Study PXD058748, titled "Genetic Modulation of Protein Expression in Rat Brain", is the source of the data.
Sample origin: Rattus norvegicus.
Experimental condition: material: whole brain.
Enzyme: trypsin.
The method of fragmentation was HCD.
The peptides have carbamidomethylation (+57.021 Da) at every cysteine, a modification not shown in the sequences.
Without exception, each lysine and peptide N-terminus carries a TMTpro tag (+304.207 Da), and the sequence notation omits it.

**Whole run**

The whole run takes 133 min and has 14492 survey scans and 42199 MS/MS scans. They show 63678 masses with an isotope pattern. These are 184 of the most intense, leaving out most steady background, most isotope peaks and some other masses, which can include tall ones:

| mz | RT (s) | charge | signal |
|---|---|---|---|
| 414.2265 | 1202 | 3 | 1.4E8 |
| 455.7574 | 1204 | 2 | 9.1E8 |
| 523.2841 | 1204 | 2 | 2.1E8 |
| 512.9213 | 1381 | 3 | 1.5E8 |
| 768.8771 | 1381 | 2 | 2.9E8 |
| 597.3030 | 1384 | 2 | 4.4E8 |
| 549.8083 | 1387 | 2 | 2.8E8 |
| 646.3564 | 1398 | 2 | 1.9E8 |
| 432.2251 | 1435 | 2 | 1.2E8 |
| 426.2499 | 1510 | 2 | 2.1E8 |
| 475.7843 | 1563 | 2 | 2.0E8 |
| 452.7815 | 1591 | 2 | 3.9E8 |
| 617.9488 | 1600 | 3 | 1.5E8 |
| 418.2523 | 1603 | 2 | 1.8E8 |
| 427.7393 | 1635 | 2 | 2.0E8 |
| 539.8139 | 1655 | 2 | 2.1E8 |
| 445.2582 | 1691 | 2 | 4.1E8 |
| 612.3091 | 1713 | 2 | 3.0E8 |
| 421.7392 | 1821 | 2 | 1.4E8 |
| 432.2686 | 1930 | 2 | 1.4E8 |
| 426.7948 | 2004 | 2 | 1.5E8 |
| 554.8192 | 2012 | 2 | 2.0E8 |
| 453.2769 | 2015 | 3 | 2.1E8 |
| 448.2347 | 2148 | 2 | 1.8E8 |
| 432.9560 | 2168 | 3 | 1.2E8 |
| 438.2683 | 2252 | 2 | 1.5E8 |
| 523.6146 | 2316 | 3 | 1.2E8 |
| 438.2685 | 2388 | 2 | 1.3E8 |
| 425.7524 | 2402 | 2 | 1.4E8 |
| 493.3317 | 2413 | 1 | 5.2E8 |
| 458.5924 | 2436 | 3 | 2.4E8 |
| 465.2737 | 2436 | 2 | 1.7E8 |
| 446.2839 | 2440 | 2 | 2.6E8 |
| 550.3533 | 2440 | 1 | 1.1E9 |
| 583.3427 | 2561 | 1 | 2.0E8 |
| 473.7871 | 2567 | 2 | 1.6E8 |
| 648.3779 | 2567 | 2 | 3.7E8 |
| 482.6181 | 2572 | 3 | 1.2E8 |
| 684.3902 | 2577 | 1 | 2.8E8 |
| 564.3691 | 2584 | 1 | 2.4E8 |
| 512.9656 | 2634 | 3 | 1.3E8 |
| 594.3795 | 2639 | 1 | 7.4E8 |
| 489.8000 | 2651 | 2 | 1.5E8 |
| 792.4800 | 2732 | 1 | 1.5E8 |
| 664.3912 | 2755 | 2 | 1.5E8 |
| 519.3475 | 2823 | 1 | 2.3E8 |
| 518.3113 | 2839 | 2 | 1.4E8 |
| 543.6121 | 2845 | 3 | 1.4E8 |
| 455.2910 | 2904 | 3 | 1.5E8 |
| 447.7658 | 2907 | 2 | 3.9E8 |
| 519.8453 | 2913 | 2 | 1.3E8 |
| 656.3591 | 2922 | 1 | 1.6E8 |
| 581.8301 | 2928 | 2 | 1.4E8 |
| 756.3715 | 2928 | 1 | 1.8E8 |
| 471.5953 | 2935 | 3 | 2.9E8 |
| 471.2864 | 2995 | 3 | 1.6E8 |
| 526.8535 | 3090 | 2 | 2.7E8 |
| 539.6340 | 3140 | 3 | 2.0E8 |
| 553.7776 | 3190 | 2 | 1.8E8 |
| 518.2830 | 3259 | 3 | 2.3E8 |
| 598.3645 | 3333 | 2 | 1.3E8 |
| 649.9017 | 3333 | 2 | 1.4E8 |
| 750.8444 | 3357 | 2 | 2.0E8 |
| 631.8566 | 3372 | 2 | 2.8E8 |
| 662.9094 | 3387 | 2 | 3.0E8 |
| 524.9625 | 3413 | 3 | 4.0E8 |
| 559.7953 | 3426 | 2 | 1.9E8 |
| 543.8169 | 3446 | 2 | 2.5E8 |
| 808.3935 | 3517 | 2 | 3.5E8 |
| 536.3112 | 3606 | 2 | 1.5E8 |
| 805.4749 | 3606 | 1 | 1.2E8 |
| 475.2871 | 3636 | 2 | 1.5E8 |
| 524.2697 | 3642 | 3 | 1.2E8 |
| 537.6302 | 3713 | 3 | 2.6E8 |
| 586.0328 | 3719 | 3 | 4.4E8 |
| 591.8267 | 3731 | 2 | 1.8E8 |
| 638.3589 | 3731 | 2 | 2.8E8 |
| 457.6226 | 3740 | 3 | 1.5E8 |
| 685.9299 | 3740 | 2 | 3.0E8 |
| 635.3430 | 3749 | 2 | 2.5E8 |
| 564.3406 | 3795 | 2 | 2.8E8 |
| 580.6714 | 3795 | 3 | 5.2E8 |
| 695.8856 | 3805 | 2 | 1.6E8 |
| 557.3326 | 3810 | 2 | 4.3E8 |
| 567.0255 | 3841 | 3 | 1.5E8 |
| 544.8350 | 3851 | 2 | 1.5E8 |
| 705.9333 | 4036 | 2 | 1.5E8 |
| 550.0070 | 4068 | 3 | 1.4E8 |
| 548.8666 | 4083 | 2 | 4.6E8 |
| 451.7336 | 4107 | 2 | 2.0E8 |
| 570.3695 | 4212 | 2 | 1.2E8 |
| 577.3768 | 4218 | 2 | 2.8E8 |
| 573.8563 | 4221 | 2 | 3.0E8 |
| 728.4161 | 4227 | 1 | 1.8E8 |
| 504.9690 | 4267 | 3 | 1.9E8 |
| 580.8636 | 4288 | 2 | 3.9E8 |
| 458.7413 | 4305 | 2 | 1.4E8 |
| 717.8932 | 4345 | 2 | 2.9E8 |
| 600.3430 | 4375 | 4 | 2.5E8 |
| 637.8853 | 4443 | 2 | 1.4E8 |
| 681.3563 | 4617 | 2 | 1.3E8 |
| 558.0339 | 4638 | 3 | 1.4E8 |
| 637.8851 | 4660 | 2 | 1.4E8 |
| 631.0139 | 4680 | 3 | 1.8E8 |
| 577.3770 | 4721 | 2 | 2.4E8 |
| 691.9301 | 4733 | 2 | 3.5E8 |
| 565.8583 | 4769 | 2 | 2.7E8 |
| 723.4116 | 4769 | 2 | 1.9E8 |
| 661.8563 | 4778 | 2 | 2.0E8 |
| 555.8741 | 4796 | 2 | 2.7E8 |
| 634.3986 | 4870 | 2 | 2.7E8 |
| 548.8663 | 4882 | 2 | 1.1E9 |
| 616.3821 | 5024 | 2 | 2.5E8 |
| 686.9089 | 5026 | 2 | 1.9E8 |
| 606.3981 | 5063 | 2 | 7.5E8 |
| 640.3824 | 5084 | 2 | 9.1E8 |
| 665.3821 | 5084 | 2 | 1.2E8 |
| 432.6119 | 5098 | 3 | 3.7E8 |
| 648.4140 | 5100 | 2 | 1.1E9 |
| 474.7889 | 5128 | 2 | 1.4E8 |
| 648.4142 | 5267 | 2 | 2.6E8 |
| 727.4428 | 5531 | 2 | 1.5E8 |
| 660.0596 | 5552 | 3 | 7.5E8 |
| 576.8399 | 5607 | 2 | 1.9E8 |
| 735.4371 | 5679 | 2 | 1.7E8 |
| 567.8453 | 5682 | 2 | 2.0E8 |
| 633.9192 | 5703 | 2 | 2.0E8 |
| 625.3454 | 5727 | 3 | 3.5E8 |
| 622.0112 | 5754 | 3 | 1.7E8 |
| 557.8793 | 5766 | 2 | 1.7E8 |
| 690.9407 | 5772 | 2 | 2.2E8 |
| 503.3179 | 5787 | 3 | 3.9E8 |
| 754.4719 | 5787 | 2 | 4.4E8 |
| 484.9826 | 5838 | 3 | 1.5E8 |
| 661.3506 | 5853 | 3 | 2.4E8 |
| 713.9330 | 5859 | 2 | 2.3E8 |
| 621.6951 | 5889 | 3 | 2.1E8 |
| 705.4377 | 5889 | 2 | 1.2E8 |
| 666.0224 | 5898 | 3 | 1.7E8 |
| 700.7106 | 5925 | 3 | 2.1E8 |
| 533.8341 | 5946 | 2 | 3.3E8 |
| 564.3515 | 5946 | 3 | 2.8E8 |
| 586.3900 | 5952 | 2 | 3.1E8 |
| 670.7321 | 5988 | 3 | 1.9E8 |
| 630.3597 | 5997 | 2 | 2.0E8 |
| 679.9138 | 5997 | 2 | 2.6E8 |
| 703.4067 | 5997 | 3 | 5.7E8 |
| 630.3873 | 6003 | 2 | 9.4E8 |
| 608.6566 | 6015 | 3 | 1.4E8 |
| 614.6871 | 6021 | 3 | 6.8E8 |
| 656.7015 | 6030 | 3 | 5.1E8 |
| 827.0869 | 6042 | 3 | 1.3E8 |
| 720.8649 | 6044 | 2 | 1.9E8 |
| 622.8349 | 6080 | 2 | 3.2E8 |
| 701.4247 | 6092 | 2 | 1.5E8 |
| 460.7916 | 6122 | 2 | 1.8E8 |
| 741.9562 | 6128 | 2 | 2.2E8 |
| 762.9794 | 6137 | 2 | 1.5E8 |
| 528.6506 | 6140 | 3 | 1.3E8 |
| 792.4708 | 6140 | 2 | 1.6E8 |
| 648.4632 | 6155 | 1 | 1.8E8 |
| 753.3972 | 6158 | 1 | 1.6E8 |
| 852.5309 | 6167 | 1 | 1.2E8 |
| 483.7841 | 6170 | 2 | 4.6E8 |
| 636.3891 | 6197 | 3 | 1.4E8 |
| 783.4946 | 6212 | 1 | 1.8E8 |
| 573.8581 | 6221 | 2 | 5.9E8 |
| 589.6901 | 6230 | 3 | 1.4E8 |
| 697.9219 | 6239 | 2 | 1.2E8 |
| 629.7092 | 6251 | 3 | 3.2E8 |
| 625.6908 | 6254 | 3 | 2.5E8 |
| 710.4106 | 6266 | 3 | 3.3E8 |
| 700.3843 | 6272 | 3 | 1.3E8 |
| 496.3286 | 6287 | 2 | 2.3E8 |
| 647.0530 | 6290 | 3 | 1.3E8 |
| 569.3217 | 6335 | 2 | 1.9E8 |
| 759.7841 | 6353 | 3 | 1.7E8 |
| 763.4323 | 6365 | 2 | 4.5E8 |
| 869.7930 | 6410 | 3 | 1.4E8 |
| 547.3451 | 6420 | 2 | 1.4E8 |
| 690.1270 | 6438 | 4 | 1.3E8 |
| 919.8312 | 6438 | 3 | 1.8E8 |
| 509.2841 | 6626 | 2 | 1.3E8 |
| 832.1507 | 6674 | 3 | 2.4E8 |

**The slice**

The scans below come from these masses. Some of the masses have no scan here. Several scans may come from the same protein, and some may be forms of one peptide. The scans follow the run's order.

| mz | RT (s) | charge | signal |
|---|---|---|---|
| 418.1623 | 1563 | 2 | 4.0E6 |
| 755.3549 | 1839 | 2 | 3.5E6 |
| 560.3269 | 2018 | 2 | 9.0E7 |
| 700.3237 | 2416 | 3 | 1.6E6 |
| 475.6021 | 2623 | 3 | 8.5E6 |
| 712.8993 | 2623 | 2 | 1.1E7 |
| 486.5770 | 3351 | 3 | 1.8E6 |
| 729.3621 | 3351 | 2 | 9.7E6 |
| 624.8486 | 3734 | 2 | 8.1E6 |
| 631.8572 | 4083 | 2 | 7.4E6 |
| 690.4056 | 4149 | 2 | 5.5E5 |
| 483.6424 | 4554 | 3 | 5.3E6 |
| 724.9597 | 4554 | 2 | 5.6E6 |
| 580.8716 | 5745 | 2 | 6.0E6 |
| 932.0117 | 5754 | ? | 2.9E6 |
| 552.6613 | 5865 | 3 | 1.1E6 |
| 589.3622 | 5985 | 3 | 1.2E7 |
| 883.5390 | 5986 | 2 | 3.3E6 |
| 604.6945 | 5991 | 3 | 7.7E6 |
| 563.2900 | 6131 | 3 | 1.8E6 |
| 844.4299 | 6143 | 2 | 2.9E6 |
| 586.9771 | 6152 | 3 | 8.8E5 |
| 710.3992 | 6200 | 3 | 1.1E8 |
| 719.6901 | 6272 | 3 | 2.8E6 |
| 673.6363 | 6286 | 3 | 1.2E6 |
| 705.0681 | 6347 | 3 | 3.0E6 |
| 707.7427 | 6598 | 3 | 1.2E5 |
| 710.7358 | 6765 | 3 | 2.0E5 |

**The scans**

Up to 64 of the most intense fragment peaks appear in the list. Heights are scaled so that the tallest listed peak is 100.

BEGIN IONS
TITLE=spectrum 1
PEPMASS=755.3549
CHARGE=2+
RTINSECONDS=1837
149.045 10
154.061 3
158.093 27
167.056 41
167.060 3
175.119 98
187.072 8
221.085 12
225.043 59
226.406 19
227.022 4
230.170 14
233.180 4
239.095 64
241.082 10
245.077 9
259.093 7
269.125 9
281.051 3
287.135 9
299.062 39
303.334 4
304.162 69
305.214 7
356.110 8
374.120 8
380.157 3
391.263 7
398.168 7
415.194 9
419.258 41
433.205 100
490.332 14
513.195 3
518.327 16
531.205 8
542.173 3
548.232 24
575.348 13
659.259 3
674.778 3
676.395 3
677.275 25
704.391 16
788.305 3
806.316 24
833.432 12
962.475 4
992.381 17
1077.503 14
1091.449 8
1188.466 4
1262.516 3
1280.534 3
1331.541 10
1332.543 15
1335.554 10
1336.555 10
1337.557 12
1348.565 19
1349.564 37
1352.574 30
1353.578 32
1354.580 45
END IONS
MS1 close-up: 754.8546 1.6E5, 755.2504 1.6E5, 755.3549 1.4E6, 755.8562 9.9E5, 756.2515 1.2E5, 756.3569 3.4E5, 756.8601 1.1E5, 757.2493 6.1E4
ID: NVGEEEDEER 99%
Fragment ions:
175.119  y1
304.162  y2
433.205  y3
548.232  y4
677.275  y5
806.316  y6
992.381  y8
1091.449  y9
419.258  b1
518.327  b2
575.348  b3
704.391  b4
833.432  b5
962.475  b6
1077.503  b7
158.093  y1-NH3
287.135  y2-NH3
415.194  y3-H2O
531.205  y4-NH3
659.259  y5-H2O
788.305  y6-H2O
391.263  a1
490.332  a2
676.395  a4
187.072  int(GE)
241.082  int(EE-H2O)
245.077  int(ED)
259.093  int(EE)
356.110  int(EED-H2O)
374.120  int(EED)
305.214  intact tag

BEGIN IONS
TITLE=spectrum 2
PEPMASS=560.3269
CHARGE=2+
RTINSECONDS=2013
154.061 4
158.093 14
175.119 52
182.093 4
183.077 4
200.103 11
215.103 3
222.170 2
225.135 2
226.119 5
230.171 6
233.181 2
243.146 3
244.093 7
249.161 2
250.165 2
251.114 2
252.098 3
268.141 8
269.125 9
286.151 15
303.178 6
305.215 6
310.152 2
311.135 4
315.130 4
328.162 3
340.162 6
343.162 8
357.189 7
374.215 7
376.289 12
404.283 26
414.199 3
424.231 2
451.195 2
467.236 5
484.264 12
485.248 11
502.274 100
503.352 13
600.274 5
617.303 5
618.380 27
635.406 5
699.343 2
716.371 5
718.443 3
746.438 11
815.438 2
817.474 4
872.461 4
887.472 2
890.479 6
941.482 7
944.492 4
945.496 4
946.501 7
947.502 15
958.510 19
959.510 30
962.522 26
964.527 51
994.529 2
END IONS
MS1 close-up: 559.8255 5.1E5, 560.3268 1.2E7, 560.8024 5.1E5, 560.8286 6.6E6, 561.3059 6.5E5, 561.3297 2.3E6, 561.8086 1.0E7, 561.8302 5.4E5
ID: VVDQAQR 90%
Fragment ions:
175.119  y1
303.178  y2
374.215  y3
502.274  y4
617.303  y5
716.371  y6
404.283  b1
503.352  b2
618.380  b3
746.438  b4
817.474  b5
158.093  y1-NH3
286.151  y2-NH3
357.189  y3-NH3
484.264  y4-H2O
485.248  y4-NH3
600.274  y5-NH3
699.343  y6-NH3
376.289  a1
718.443  a4
200.103  int(QA)
215.103  int(VD)
244.093  int(DQ)
315.130  int(DQA)
328.162  int(QAQ)
343.162  int(VDQ)
414.199  int(VDQA)
305.215  intact tag

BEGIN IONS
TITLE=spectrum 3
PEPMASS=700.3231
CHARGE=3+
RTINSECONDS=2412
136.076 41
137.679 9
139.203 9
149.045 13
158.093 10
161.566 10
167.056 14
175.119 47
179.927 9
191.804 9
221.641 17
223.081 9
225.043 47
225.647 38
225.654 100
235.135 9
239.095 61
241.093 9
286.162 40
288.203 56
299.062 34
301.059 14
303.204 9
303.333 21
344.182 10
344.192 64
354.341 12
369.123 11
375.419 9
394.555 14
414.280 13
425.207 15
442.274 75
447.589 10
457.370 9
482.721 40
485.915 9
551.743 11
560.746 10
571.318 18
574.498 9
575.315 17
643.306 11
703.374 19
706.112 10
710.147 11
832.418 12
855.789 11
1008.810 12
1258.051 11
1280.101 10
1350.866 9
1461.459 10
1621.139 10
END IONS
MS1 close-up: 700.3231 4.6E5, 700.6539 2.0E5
ID: HEYDDSSEEQSAEIR 99%
Fragment ions:
175.119  y1
288.203  y2
575.315  y5
703.374  y6
832.418  y7
442.274  b1
221.641  b1++
571.318  b2
286.162  b2++
425.207  b4++
482.721  b5++
158.093  y1-NH3
560.746  b7-H2O++
414.280  a1
136.076  imm. Y

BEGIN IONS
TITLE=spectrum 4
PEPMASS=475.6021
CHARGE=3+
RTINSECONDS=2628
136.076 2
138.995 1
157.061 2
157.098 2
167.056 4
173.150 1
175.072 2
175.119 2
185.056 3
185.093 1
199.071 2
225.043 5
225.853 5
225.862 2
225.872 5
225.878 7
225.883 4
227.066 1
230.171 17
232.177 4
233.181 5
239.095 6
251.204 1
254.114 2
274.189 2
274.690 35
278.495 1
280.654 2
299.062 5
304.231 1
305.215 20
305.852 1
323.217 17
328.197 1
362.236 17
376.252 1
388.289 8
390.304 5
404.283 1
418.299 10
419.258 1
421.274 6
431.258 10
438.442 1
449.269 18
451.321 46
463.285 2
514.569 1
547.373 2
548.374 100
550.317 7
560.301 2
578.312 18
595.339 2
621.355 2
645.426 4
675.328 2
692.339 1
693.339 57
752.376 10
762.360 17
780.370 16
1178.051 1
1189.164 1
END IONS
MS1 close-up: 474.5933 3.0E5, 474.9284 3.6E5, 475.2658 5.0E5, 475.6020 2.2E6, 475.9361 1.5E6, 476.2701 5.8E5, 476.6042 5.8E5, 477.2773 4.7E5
ID: GSEDSPPK 99%
Fragment ions:
451.321  y1
548.374  y2
274.690  y2++
645.426  y3
323.217  y3++
362.236  b1
449.269  b2
578.312  b3
693.339  b4
780.370  b5
431.258  b2-H2O
560.301  b3-H2O
675.328  b4-H2O
762.360  b5-H2O
421.274  a2
550.317  a3
752.376  a5
157.098  int(SP-CO)
185.093  int(SP)
305.215  intact tag

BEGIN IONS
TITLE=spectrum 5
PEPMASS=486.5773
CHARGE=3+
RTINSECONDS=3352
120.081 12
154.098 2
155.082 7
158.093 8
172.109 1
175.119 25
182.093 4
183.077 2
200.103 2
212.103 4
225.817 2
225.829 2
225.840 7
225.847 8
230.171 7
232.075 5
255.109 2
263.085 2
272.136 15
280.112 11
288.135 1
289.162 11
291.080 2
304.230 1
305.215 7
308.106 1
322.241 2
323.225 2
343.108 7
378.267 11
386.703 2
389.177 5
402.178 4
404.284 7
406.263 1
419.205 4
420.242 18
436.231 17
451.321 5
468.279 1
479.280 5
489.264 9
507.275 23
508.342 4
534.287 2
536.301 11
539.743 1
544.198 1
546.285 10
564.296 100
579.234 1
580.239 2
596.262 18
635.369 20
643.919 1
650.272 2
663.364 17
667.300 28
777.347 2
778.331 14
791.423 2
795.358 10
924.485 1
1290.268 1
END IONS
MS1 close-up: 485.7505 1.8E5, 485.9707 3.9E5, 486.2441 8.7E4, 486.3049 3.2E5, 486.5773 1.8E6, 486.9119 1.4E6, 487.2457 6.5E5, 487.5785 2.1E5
ID: DSGVQACFNR 99%
Fragment ions:
175.119  y1
289.162  y2
436.231  y3
596.262  y4
667.300  y5
795.358  y6
420.242  b1
507.275  b2
564.296  b3
663.364  b4
791.423  b5
158.093  y1-NH3
272.136  y2-NH3
419.205  y3-NH3
579.234  y4-NH3
650.272  y5-NH3
778.331  y6-NH3
489.264  b2-H2O
546.285  b3-H2O
479.280  a2
536.301  a3
635.369  a4
172.109  int(QA-CO)
200.103  int(QA)
232.075  int(AC)
280.112  int(CF-CO)
308.106  int(CF)
120.081  imm. F
305.215  intact tag

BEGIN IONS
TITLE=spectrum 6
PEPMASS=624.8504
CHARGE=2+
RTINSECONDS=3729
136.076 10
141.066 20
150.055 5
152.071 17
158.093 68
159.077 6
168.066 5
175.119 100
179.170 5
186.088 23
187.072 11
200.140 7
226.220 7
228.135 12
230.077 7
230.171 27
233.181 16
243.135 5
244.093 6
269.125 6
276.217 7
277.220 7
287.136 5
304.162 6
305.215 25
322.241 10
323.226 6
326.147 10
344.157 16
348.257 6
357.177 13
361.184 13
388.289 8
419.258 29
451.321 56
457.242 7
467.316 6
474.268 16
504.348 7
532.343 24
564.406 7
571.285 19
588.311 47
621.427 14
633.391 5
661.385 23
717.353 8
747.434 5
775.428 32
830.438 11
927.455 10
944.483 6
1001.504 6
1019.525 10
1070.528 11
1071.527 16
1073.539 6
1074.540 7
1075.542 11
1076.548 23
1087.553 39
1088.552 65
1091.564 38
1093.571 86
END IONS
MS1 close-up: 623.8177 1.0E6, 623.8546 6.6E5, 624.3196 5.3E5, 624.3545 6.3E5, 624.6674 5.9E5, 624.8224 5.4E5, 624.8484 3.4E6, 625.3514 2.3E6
ID: NLENLGER 99%
Fragment ions:
175.119  y1
304.162  y2
361.184  y3
474.268  y4
588.311  y5
717.353  y6
830.438  y7
419.258  b1
532.343  b2
661.385  b3
775.428  b4
158.093  y1-NH3
287.136  y2-NH3
344.157  y3-NH3
457.242  y4-NH3
571.285  y5-NH3
504.348  a2
633.391  a3
747.434  a4
357.177  int(LEN)
305.215  intact tag

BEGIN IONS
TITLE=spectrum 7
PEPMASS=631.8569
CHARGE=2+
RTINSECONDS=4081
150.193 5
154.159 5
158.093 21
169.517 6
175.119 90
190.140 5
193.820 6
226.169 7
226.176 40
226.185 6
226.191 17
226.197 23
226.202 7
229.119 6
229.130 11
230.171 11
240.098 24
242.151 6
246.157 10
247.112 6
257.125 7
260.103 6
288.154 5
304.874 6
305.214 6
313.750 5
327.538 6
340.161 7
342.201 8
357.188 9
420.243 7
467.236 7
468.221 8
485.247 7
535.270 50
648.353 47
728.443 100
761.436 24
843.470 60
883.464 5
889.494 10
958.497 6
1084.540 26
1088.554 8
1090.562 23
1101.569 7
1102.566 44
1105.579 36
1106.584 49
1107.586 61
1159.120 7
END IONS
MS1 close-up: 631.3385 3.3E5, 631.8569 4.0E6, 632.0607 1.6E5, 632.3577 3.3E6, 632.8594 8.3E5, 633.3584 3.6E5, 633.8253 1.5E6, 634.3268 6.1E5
ID: DDLLQQAR 99%
Fragment ions:
175.119  y1
246.157  y2
728.443  y6
843.470  y7
420.243  b1
535.270  b2
648.353  b3
761.436  b4
889.494  b5
158.093  y1-NH3
229.130  y2-NH3
357.188  y3-NH3
485.247  y4-NH3
229.119  int(DL)
242.151  int(LQ)
257.125  int(QQ)
342.201  int(DLL)
305.214  intact tag

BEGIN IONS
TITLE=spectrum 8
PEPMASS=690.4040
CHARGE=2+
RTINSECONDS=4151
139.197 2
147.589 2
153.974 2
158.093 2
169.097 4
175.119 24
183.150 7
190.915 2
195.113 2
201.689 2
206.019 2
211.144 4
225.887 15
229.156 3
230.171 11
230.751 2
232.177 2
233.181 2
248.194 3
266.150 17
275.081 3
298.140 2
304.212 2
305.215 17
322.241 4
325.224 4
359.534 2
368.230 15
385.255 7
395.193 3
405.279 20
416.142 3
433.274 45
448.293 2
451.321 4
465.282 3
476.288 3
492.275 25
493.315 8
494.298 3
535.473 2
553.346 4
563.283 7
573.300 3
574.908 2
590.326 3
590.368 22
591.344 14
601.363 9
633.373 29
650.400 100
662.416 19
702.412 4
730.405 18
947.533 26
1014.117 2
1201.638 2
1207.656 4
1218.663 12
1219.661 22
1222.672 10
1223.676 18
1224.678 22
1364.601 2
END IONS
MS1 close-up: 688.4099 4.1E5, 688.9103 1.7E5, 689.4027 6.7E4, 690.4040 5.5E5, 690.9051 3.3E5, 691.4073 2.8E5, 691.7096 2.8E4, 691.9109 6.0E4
ID: QPAEPPAPLR 98%
Fragment ions:
175.119  y1
385.255  y3
553.346  y5
650.400  y6
947.533  y9
433.274  b1
601.363  b3
730.405  b4
158.093  y1-NH3
368.230  y3-NH3
633.373  y6-NH3
405.279  a1
702.412  a4
169.097  int(PA)
183.150  int(PL-CO)
195.113  int(PP)
211.144  int(PL)
266.150  int(PPA)
298.140  int(PAE)
395.193  int(PAEP)
476.288  int(PPAPL)
563.283  int(PAEPPA)
305.215  intact tag

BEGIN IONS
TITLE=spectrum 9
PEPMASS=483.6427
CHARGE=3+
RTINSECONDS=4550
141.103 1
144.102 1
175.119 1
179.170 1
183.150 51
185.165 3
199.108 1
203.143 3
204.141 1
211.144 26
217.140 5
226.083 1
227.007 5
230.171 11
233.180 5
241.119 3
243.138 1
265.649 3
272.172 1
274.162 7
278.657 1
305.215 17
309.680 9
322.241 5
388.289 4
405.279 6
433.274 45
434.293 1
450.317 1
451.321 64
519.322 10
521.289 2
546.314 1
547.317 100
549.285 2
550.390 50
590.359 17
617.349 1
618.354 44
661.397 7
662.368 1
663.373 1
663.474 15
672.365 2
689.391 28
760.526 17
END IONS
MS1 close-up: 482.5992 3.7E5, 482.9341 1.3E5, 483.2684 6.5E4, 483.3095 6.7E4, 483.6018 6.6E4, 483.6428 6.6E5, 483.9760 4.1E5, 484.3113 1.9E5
ID: QNAAPLVK 99%
Fragment ions:
451.321  y1
550.390  y2
663.474  y3
760.526  y4
433.274  b1
547.317  b2
618.354  b3
689.391  b4
434.293  y1-NH3
672.365  b4-NH3
405.279  a1
519.322  a2
590.359  a3
661.397  a4
183.150  int(PL-CO)
211.144  int(PL)
305.215  intact tag

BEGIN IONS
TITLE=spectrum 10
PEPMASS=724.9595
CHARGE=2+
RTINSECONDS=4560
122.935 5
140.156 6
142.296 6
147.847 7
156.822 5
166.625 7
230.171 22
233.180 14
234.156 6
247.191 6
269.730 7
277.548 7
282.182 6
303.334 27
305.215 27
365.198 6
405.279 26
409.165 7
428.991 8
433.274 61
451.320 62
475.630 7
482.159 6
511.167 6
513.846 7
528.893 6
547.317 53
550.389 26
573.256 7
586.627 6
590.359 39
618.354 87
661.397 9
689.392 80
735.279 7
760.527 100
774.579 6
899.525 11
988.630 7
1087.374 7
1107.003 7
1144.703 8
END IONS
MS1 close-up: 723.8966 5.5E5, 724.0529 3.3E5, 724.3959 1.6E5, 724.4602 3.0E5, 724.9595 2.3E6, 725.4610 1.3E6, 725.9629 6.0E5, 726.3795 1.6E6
Same neutral mass as scan 9, in a different charge state and at about the same time. Shared peaks include scan 9's b1, b2, b3, b4, y1, y2 and y4.
ID: QNAAPLVK 95%
Fragment ions:
451.320  y1
550.389  y2
760.527  y4
433.274  b1
547.317  b2
618.354  b3
689.392  b4
899.525  b6
405.279  a1
590.359  a3
661.397  a4
282.182  int(APL)
305.215  intact tag

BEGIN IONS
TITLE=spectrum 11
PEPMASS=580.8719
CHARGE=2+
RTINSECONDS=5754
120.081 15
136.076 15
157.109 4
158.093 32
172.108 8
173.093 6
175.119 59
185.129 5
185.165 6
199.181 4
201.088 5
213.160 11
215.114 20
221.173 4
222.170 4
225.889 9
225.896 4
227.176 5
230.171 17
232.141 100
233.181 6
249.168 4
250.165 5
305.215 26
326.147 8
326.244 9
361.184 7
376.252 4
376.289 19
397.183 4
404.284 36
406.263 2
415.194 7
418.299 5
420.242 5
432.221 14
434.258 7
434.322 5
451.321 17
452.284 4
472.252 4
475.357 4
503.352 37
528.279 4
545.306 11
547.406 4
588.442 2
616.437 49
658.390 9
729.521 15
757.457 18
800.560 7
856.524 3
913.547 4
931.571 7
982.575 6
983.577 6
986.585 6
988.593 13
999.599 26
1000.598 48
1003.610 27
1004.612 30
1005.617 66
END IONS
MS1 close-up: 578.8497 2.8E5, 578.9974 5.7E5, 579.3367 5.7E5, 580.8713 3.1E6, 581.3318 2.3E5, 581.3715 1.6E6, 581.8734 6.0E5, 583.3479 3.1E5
ID: VVLLAEGR 90%; or VVILAEGR 10%
I/L variants: identical fragment masses.
Fragment ions (top candidate):
175.119  y1
232.141  y2
361.184  y3
432.221  y4
545.306  y5
658.390  y6
757.457  y7
404.284  b1
503.352  b2
616.437  b3
729.521  b4
800.560  b5
157.109  y1-H2O
158.093  y1-NH3
215.114  y2-NH3
415.194  y4-NH3
528.279  y5-NH3
376.289  a1
475.357  a2
588.442  a3
173.093  int(AE-CO)
185.129  int(LA)
185.165  int(VL-CO)
199.181  int(LL-CO)
201.088  int(AE)
213.160  int(VL)
227.176  int(LL)
326.244  int(VLL)
305.215  intact tag

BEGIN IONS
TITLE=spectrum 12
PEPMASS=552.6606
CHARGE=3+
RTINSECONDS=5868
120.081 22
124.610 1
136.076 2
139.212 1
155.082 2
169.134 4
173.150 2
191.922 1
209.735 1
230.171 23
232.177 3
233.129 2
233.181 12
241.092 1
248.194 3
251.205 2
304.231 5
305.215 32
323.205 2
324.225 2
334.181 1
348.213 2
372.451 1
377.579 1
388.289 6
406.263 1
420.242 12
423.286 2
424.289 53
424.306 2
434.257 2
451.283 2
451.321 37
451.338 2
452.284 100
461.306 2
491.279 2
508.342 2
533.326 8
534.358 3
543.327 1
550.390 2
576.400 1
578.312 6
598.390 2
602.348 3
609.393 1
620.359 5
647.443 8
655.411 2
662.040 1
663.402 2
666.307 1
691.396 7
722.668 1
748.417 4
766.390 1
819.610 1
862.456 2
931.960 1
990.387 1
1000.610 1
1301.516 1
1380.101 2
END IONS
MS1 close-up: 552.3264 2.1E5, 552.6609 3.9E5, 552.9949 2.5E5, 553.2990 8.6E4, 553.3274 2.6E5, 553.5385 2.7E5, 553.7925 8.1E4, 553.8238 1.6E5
ID: DISQNFPVK 99%
Fragment ions:
451.321  y1
550.390  y2
647.443  y3
324.225  y3++
420.242  b1
533.326  b2
620.359  b3
748.417  b4
862.456  b5
602.348  b3-H2O
120.081  imm. F
305.215  intact tag

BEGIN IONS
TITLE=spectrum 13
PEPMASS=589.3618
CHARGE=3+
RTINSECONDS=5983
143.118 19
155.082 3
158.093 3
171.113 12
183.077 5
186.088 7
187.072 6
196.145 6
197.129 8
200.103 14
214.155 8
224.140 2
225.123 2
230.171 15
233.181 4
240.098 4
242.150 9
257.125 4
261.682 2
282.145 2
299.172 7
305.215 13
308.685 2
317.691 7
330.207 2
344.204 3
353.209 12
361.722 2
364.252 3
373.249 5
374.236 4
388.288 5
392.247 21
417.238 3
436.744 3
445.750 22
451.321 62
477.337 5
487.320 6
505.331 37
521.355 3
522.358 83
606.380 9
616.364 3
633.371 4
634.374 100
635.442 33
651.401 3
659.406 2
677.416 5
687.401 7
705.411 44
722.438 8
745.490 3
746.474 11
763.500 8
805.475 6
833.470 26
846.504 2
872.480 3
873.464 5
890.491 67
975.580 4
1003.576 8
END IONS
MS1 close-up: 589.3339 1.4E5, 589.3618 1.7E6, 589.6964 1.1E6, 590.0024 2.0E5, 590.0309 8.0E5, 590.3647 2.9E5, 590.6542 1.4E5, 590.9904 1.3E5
ID: SLEAQGLQLAK 99%
Fragment ions:
451.321  y1
522.358  y2
261.682  y2++
635.442  y3
763.500  y4
392.247  b1
505.331  b2
634.374  b3
705.411  b4
833.470  b5
890.491  b6
1003.576  b7
745.490  y4-H2O
746.474  y4-NH3
487.320  b2-H2O
616.364  b3-H2O
687.401  b4-H2O
872.480  b6-H2O
873.464  b6-NH3
364.252  a1
477.337  a2
606.380  a3
677.416  a4
805.475  a5
975.580  a7
143.118  int(GL-CO)
158.093  int(QG-CO)
171.113  int(GL)
186.088  int(QG)
200.103  int(AQ)
214.155  int(LQ-CO)
242.150  int(LQ)
257.125  int(AQG)
299.172  int(QGL)
305.215  intact tag

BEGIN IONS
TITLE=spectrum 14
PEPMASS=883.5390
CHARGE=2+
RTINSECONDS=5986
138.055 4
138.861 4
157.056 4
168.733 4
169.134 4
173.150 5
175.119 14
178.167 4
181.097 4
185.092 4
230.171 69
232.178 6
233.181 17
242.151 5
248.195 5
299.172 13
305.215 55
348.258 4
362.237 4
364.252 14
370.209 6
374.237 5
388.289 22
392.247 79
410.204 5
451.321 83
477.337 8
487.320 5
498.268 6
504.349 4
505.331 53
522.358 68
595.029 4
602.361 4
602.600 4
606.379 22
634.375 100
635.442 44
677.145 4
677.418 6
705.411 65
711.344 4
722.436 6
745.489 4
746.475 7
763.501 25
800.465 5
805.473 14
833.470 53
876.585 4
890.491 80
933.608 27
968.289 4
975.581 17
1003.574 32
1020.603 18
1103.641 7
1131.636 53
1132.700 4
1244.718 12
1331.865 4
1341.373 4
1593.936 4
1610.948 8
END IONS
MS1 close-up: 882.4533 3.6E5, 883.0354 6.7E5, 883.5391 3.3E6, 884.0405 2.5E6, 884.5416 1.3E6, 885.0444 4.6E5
The same neutral mass as scan 13, at another charge and at about the same time. The peaks in common include that scan's b4, b5, b6, b7, y1, y2, y3 and y4.
ID: SLEAQGLQLAK 99%
Fragment ions:
451.321  y1
522.358  y2
635.442  y3
763.501  y4
876.585  y5
933.608  y6
1132.700  y8
392.247  b1
505.331  b2
634.375  b3
705.411  b4
833.470  b5
890.491  b6
1003.574  b7
1131.636  b8
1244.718  b9
504.349  y2-H2O
745.489  y4-H2O
746.475  y4-NH3
487.320  b2-H2O
364.252  a1
477.337  a2
606.379  a3
677.418  a4
805.473  a5
975.581  a7
1103.641  a8
242.151  int(LQ)
299.172  int(QGL)
370.209  int(AQGL)
305.215  intact tag

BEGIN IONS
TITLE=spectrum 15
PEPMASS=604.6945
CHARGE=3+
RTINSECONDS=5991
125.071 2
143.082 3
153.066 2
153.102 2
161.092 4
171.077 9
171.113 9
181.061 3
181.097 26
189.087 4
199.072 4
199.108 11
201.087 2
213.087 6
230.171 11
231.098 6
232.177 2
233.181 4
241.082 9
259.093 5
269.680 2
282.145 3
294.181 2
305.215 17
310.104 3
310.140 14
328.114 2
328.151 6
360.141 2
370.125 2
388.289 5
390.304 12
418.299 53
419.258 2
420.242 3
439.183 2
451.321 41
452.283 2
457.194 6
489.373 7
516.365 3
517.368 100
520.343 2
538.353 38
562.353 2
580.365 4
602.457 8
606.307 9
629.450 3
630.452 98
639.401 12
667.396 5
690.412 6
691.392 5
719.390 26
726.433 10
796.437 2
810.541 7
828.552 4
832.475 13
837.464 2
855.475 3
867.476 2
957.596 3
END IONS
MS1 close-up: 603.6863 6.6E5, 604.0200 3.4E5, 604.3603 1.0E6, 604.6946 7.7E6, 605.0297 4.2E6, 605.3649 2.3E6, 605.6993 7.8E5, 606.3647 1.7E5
ID: LVLPTEESTSK 99%
Fragment ions:
451.321  y1
538.353  y2
269.680  y2++
639.401  y3
726.433  y4
855.475  y5
418.299  b1
517.368  b2
630.452  b3
828.552  b5
957.596  b6
520.343  y2-H2O
837.464  y5-H2O
810.541  b5-H2O
390.304  a1
489.373  a2
602.457  a3
161.092  int(ST-CO)
171.077  int(ST-H2O)
171.113  int(PT-CO)
181.097  int(PT-H2O)
189.087  int(ST)
199.108  int(PT)
213.087  int(TE-H2O)
231.098  int(TE)
241.082  int(EE-H2O)
259.093  int(EE)
310.140  int(PTE-H2O)
328.151  int(PTE)
360.141  int(TEE)
457.194  int(PTEE)
305.215  intact tag

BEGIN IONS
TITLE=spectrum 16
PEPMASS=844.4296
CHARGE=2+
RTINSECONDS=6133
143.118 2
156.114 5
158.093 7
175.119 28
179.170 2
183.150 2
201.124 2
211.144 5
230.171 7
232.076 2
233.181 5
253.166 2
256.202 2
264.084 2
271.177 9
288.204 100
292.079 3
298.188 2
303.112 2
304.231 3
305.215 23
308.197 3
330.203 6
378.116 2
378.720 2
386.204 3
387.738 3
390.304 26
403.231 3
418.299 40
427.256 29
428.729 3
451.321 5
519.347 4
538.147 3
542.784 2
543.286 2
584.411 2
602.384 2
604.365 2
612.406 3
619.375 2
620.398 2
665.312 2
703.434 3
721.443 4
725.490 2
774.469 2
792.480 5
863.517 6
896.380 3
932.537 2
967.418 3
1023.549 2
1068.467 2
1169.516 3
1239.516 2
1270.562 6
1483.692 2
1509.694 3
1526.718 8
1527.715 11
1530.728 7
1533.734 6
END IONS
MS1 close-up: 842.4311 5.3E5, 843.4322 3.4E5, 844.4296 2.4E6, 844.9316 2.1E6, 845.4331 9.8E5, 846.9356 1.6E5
ID: ITTTAACMMDLR 99%
Fragment ions:
175.119  y1
288.204  y2
403.231  y3
665.312  y5
896.380  y7
967.418  y8
1068.467  y9
1169.516  y10
1270.562  y11
418.299  b1
519.347  b2
620.398  b3
721.443  b4
792.480  b5
863.517  b6
1023.549  b7
158.093  y1-NH3
271.177  y2-NH3
386.204  y3-NH3
602.384  b3-H2O
703.434  b4-H2O
774.469  b5-H2O
390.304  a1
232.076  int(AC)
264.084  int(CM-CO)
292.079  int(CM)
303.112  int(AAC)
378.116  int(MMD)
538.147  int(CMMD)
305.215  intact tag

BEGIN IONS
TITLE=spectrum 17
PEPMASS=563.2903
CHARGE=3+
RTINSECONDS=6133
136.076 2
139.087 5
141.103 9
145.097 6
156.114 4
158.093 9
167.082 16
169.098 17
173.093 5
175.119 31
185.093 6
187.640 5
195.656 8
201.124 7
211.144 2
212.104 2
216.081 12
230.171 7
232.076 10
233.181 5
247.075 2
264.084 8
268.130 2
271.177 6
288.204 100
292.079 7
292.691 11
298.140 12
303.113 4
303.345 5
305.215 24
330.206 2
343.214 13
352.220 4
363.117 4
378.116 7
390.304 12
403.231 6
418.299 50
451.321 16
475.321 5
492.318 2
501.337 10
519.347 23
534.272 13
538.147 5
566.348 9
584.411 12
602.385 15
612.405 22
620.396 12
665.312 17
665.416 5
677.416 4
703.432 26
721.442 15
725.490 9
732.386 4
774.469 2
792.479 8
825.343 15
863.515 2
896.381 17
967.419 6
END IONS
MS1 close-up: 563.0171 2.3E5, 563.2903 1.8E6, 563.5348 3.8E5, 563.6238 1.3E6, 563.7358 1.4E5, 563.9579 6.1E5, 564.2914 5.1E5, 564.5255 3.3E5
Same neutral mass as scan 16, at another charge and at about the same time. The peaks in common include that scan's b5, b6, y1, y2, y3, y5, y7 and y8.
ID: ITTTAACMMDLR 99%
Fragment ions:
175.119  y1
288.204  y2
403.231  y3
534.272  y4
665.312  y5
825.343  y6
896.381  y7
967.419  y8
418.299  b1
519.347  b2
620.396  b3
721.442  b4
792.479  b5
863.515  b6
158.093  y1-NH3
271.177  y2-NH3
501.337  b2-H2O
602.385  b3-H2O
703.432  b4-H2O
774.469  b5-H2O
390.304  a1
145.097  int(TA-CO)
173.093  int(TA)
232.076  int(AC)
247.075  int(MD)
264.084  int(CM-CO)
292.079  int(CM)
303.113  int(AAC)
363.117  int(ACM)
378.116  int(MMD)
538.147  int(CMMD)
305.215  intact tag

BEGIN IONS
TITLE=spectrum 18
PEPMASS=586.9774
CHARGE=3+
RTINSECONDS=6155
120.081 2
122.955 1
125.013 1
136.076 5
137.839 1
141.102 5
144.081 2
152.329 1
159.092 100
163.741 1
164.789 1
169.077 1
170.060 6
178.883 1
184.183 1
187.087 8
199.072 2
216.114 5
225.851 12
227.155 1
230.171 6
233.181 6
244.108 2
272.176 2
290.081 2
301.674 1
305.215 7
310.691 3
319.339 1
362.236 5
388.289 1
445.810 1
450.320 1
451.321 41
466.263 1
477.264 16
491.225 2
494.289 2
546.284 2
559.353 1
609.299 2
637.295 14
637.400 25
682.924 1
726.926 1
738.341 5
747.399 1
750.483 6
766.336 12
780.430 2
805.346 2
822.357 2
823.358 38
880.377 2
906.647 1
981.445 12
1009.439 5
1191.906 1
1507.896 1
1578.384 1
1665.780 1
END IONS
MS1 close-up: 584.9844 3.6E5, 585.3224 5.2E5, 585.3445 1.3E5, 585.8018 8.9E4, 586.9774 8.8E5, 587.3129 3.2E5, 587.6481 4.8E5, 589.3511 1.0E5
ID: GDCEGWLWK 99%
Fragment ions:
451.321  y1
637.400  y2
750.483  y3
362.236  b1
477.264  b2
637.295  b3
766.336  b4
823.358  b5
1009.439  b6
310.691  y2-NH3++
805.346  b5-H2O
609.299  a3
738.341  a4
981.445  a6
216.114  int(GW-CO)
244.108  int(GW)
290.081  int(CE)
159.092  imm. W
305.215  intact tag

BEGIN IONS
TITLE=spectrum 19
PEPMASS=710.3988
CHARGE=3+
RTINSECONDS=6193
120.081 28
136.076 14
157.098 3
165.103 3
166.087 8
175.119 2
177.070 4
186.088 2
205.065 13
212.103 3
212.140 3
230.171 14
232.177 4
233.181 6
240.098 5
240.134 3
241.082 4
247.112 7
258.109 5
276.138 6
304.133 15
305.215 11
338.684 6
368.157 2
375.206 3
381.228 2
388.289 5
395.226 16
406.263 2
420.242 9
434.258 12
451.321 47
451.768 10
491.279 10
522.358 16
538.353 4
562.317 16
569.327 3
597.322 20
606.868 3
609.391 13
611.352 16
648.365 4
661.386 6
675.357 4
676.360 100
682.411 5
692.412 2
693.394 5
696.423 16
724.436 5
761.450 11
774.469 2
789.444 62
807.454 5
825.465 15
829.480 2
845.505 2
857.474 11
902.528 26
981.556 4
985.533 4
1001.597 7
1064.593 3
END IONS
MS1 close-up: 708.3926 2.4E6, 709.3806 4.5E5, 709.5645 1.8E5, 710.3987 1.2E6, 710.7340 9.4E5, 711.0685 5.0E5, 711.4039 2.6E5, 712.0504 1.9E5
ID: DAANILVM[Oxidation]GVESSAK 99%
Fragment ions:
451.321  y1
522.358  y2
609.391  y3
696.423  y4
825.465  y5
981.556  y7
420.242  b1
491.279  b2
562.317  b3
676.360  b4
789.444  b5
902.528  b6
1001.597  b7
807.454  y5-H2O
1064.593  y8-CH4SO
648.365  a4
761.450  a5
157.098  int(GV)
177.070  int(M[Oxidation]G-CO)
186.088  int(AN)
205.065  int(M[Oxidation]G)
247.112  int(VM[Oxidation])
304.133  int(VM[Oxidation]G)
305.215  intact tag

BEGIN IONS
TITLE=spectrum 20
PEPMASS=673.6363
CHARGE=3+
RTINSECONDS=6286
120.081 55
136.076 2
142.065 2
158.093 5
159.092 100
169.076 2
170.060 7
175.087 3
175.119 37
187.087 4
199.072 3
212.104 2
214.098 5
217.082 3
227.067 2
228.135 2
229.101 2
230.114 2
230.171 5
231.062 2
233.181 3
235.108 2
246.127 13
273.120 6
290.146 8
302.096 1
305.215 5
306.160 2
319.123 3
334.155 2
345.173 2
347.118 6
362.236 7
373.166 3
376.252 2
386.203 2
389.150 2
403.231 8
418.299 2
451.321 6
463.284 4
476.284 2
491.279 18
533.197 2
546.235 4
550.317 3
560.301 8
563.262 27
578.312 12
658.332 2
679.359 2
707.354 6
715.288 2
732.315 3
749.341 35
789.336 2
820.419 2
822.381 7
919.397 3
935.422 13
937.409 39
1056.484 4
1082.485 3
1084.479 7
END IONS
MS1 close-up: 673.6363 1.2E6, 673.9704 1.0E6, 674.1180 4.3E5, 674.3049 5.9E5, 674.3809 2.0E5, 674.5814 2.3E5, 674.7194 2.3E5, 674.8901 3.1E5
ID: GESEDDFWWCIDR 99%
Fragment ions:
175.119  y1
290.146  y2
403.231  y3
563.262  y4
749.341  y5
935.422  y6
1082.485  y7
362.236  b1
491.279  b2
578.312  b3
707.354  b4
822.381  b5
937.409  b6
1084.479  b7
158.093  y1-NH3
273.120  y2-NH3
386.203  y3-NH3
546.235  y4-NH3
732.315  y5-NH3
560.301  b3-H2O
919.397  b6-H2O
463.284  a2
550.317  a3
679.359  a4
1056.484  a7
199.072  int(ES-H2O)
217.082  int(ES)
231.062  int(DD)
306.160  int(FW-CO)
319.123  int(WC-CO)
334.155  int(FW)
345.173  int(WW-CO)
347.118  int(WC)
373.166  int(WW)
389.150  int(CID)
533.197  int(WWC)
120.081  imm. F
159.092  imm. W
305.215  intact tag

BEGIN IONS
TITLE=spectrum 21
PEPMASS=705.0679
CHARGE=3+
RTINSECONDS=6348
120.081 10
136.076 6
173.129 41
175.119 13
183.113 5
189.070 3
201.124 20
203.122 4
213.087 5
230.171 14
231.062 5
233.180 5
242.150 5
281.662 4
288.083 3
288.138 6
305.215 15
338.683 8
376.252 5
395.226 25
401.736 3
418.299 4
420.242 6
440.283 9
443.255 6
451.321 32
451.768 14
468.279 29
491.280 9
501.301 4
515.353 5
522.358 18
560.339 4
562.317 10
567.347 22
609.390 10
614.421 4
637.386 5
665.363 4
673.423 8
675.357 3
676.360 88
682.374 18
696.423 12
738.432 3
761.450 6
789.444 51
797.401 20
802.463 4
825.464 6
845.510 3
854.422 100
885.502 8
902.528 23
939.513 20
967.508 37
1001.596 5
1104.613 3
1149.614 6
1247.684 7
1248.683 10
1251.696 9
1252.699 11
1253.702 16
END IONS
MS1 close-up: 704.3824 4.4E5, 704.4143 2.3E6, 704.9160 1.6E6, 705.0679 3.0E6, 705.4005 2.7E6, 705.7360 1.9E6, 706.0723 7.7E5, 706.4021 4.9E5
Relative to scan 19, the neutral mass is about 15.99 Da lighter. Shared peaks include scan 19's b5, b6, b7, y1, y2, y3, y4 and y5.
ID: DAANILVMGVESSAK 99%
Fragment ions:
451.321  y1
522.358  y2
609.390  y3
696.423  y4
825.464  y5
420.242  b1
491.280  b2
562.317  b3
676.360  b4
789.444  b5
902.528  b6
1001.596  b7
885.502  b6-NH3
761.450  a5
288.138  int(VMG)
305.215  intact tag

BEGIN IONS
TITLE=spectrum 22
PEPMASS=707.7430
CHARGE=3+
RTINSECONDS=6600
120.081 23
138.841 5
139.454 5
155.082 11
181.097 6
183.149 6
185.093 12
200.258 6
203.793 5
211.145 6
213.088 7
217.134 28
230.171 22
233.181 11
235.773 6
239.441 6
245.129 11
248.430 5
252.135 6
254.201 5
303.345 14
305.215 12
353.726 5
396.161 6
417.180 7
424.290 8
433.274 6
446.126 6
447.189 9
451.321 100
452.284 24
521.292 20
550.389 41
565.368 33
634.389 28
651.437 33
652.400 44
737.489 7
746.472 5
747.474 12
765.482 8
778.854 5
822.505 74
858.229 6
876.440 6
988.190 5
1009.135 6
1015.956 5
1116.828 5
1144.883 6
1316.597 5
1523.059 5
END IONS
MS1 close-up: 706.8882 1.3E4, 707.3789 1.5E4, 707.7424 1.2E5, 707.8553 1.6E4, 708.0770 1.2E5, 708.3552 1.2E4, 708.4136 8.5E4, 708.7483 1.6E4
ID: FLSLGPFSDTTTVK 99%
Fragment ions:
451.321  y1
550.389  y2
651.437  y3
452.284  b1
565.368  b2
652.400  b3
765.482  b4
822.505  b5
634.389  b3-H2O
747.474  b4-H2O
424.290  a1
737.489  a4
155.082  int(GP)
217.134  int(PF-CO)
245.129  int(PF)
447.189  int(PFSD)
120.081  imm. F
305.215  intact tag

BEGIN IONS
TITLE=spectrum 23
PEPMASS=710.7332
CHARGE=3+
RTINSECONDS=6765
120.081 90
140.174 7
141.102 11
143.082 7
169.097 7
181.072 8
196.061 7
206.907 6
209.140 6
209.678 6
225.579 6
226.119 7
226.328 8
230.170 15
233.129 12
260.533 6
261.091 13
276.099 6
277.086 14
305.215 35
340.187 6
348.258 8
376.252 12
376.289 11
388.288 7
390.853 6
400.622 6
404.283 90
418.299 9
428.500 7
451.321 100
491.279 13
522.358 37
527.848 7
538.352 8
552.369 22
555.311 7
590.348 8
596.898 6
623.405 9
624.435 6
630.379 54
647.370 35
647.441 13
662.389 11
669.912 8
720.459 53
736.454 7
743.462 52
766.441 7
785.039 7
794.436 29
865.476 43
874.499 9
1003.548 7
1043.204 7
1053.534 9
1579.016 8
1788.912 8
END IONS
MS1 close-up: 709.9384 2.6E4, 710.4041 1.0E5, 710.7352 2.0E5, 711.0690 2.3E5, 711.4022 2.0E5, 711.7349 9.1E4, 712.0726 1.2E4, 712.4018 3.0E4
ID: VPELMEM[Oxidation]FLPATK 99%
Fragment ions:
451.321  y1
552.369  y2
623.405  y3
720.459  y4
404.283  b1
630.379  b3
743.462  b4
874.499  b5
1003.548  b6
376.289  a1
141.102  int(PA-CO)
169.097  int(PA)
261.091  int(ME)
277.086  int(EM[Oxidation])
340.187  int(PEL)
120.081  imm. F
305.215  intact tag

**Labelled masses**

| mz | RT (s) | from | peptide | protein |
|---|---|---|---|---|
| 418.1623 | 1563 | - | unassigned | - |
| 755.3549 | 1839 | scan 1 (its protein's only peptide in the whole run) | NVGEEEDEER | Clec16a (rests on one peptide) |
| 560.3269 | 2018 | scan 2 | VVDQAQR | a variant or close relative of Actr3 |
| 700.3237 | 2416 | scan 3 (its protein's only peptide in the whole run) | HEYDDSSEEQSAEIR | Rbm10 (rests on one peptide) |
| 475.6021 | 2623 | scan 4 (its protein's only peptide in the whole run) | GSEDSPPK | Ptdss1 (rests on one peptide) |
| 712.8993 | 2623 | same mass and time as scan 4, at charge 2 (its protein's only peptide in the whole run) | GSEDSPPK | Ptdss1 (rests on one peptide) |
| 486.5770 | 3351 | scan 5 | DSGVQACFNR | Gnai1 |
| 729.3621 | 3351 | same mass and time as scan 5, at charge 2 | DSGVQACFNR | Gnai1 |
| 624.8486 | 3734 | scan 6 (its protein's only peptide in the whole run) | NLENLGER | Mrps6 (rests on one peptide) |
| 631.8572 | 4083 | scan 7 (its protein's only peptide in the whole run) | DDLLQQAR | Amfr (rests on one peptide) |
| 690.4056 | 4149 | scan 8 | QPAEPPAPLR | Tns1 |
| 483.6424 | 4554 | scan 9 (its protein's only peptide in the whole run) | QNAAPLVK | Ak5 (rests on one peptide) |
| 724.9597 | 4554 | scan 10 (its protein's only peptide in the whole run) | QNAAPLVK | Ak5 (rests on one peptide) |
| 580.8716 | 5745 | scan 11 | VVLLAEGR | Ahcyl1 |
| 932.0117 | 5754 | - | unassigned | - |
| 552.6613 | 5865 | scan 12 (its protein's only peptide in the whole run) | DISQNFPVK | UDP-glucose glycoprotein glucosyltransferase 2 (A0A8I6AAP2) (rests on one peptide) |
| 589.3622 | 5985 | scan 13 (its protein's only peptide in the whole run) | SLEAQGLQLAK | Plekhd1 (rests on one peptide) |
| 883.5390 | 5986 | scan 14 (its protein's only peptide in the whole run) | SLEAQGLQLAK | Plekhd1 (rests on one peptide) |
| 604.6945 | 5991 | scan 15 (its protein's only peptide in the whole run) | LVLPTEESTSK | Vwa8 (rests on one peptide) |
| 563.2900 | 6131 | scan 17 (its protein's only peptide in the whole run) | ITTTAACMMDLR | Gabrb2 (or a close relative) (rests on one peptide) |
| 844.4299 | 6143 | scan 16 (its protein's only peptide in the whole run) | ITTTAACMMDLR | Gabrb2 (or a close relative) (rests on one peptide) |
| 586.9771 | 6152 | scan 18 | GDCEGWLWK | Cnksr2 |
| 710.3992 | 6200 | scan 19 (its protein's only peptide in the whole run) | DAANILVM[Oxidation]GVESSAK | Rmnd1 (rests on one peptide) |
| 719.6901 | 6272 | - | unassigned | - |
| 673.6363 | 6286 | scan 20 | GESEDDFWWCIDR | Ahcyl1 |
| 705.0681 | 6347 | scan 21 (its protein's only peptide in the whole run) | DAANILVMGVESSAK | Rmnd1 (rests on one peptide) |
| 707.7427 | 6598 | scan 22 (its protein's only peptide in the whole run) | FLSLGPFSDTTTVK | Cdh7 (rests on one peptide) |
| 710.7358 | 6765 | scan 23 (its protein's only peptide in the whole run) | VPELMEM[Oxidation]FLPATK | Ap1g1 (rests on one peptide) |

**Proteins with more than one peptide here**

- Scans 11 and 20: 2 peptides of S-adenosylhomocysteine hydrolase-like protein 1 (Ahcyl1, B5DFN2). These scans cover residues 155-167 and 387-394 of its 483 residues.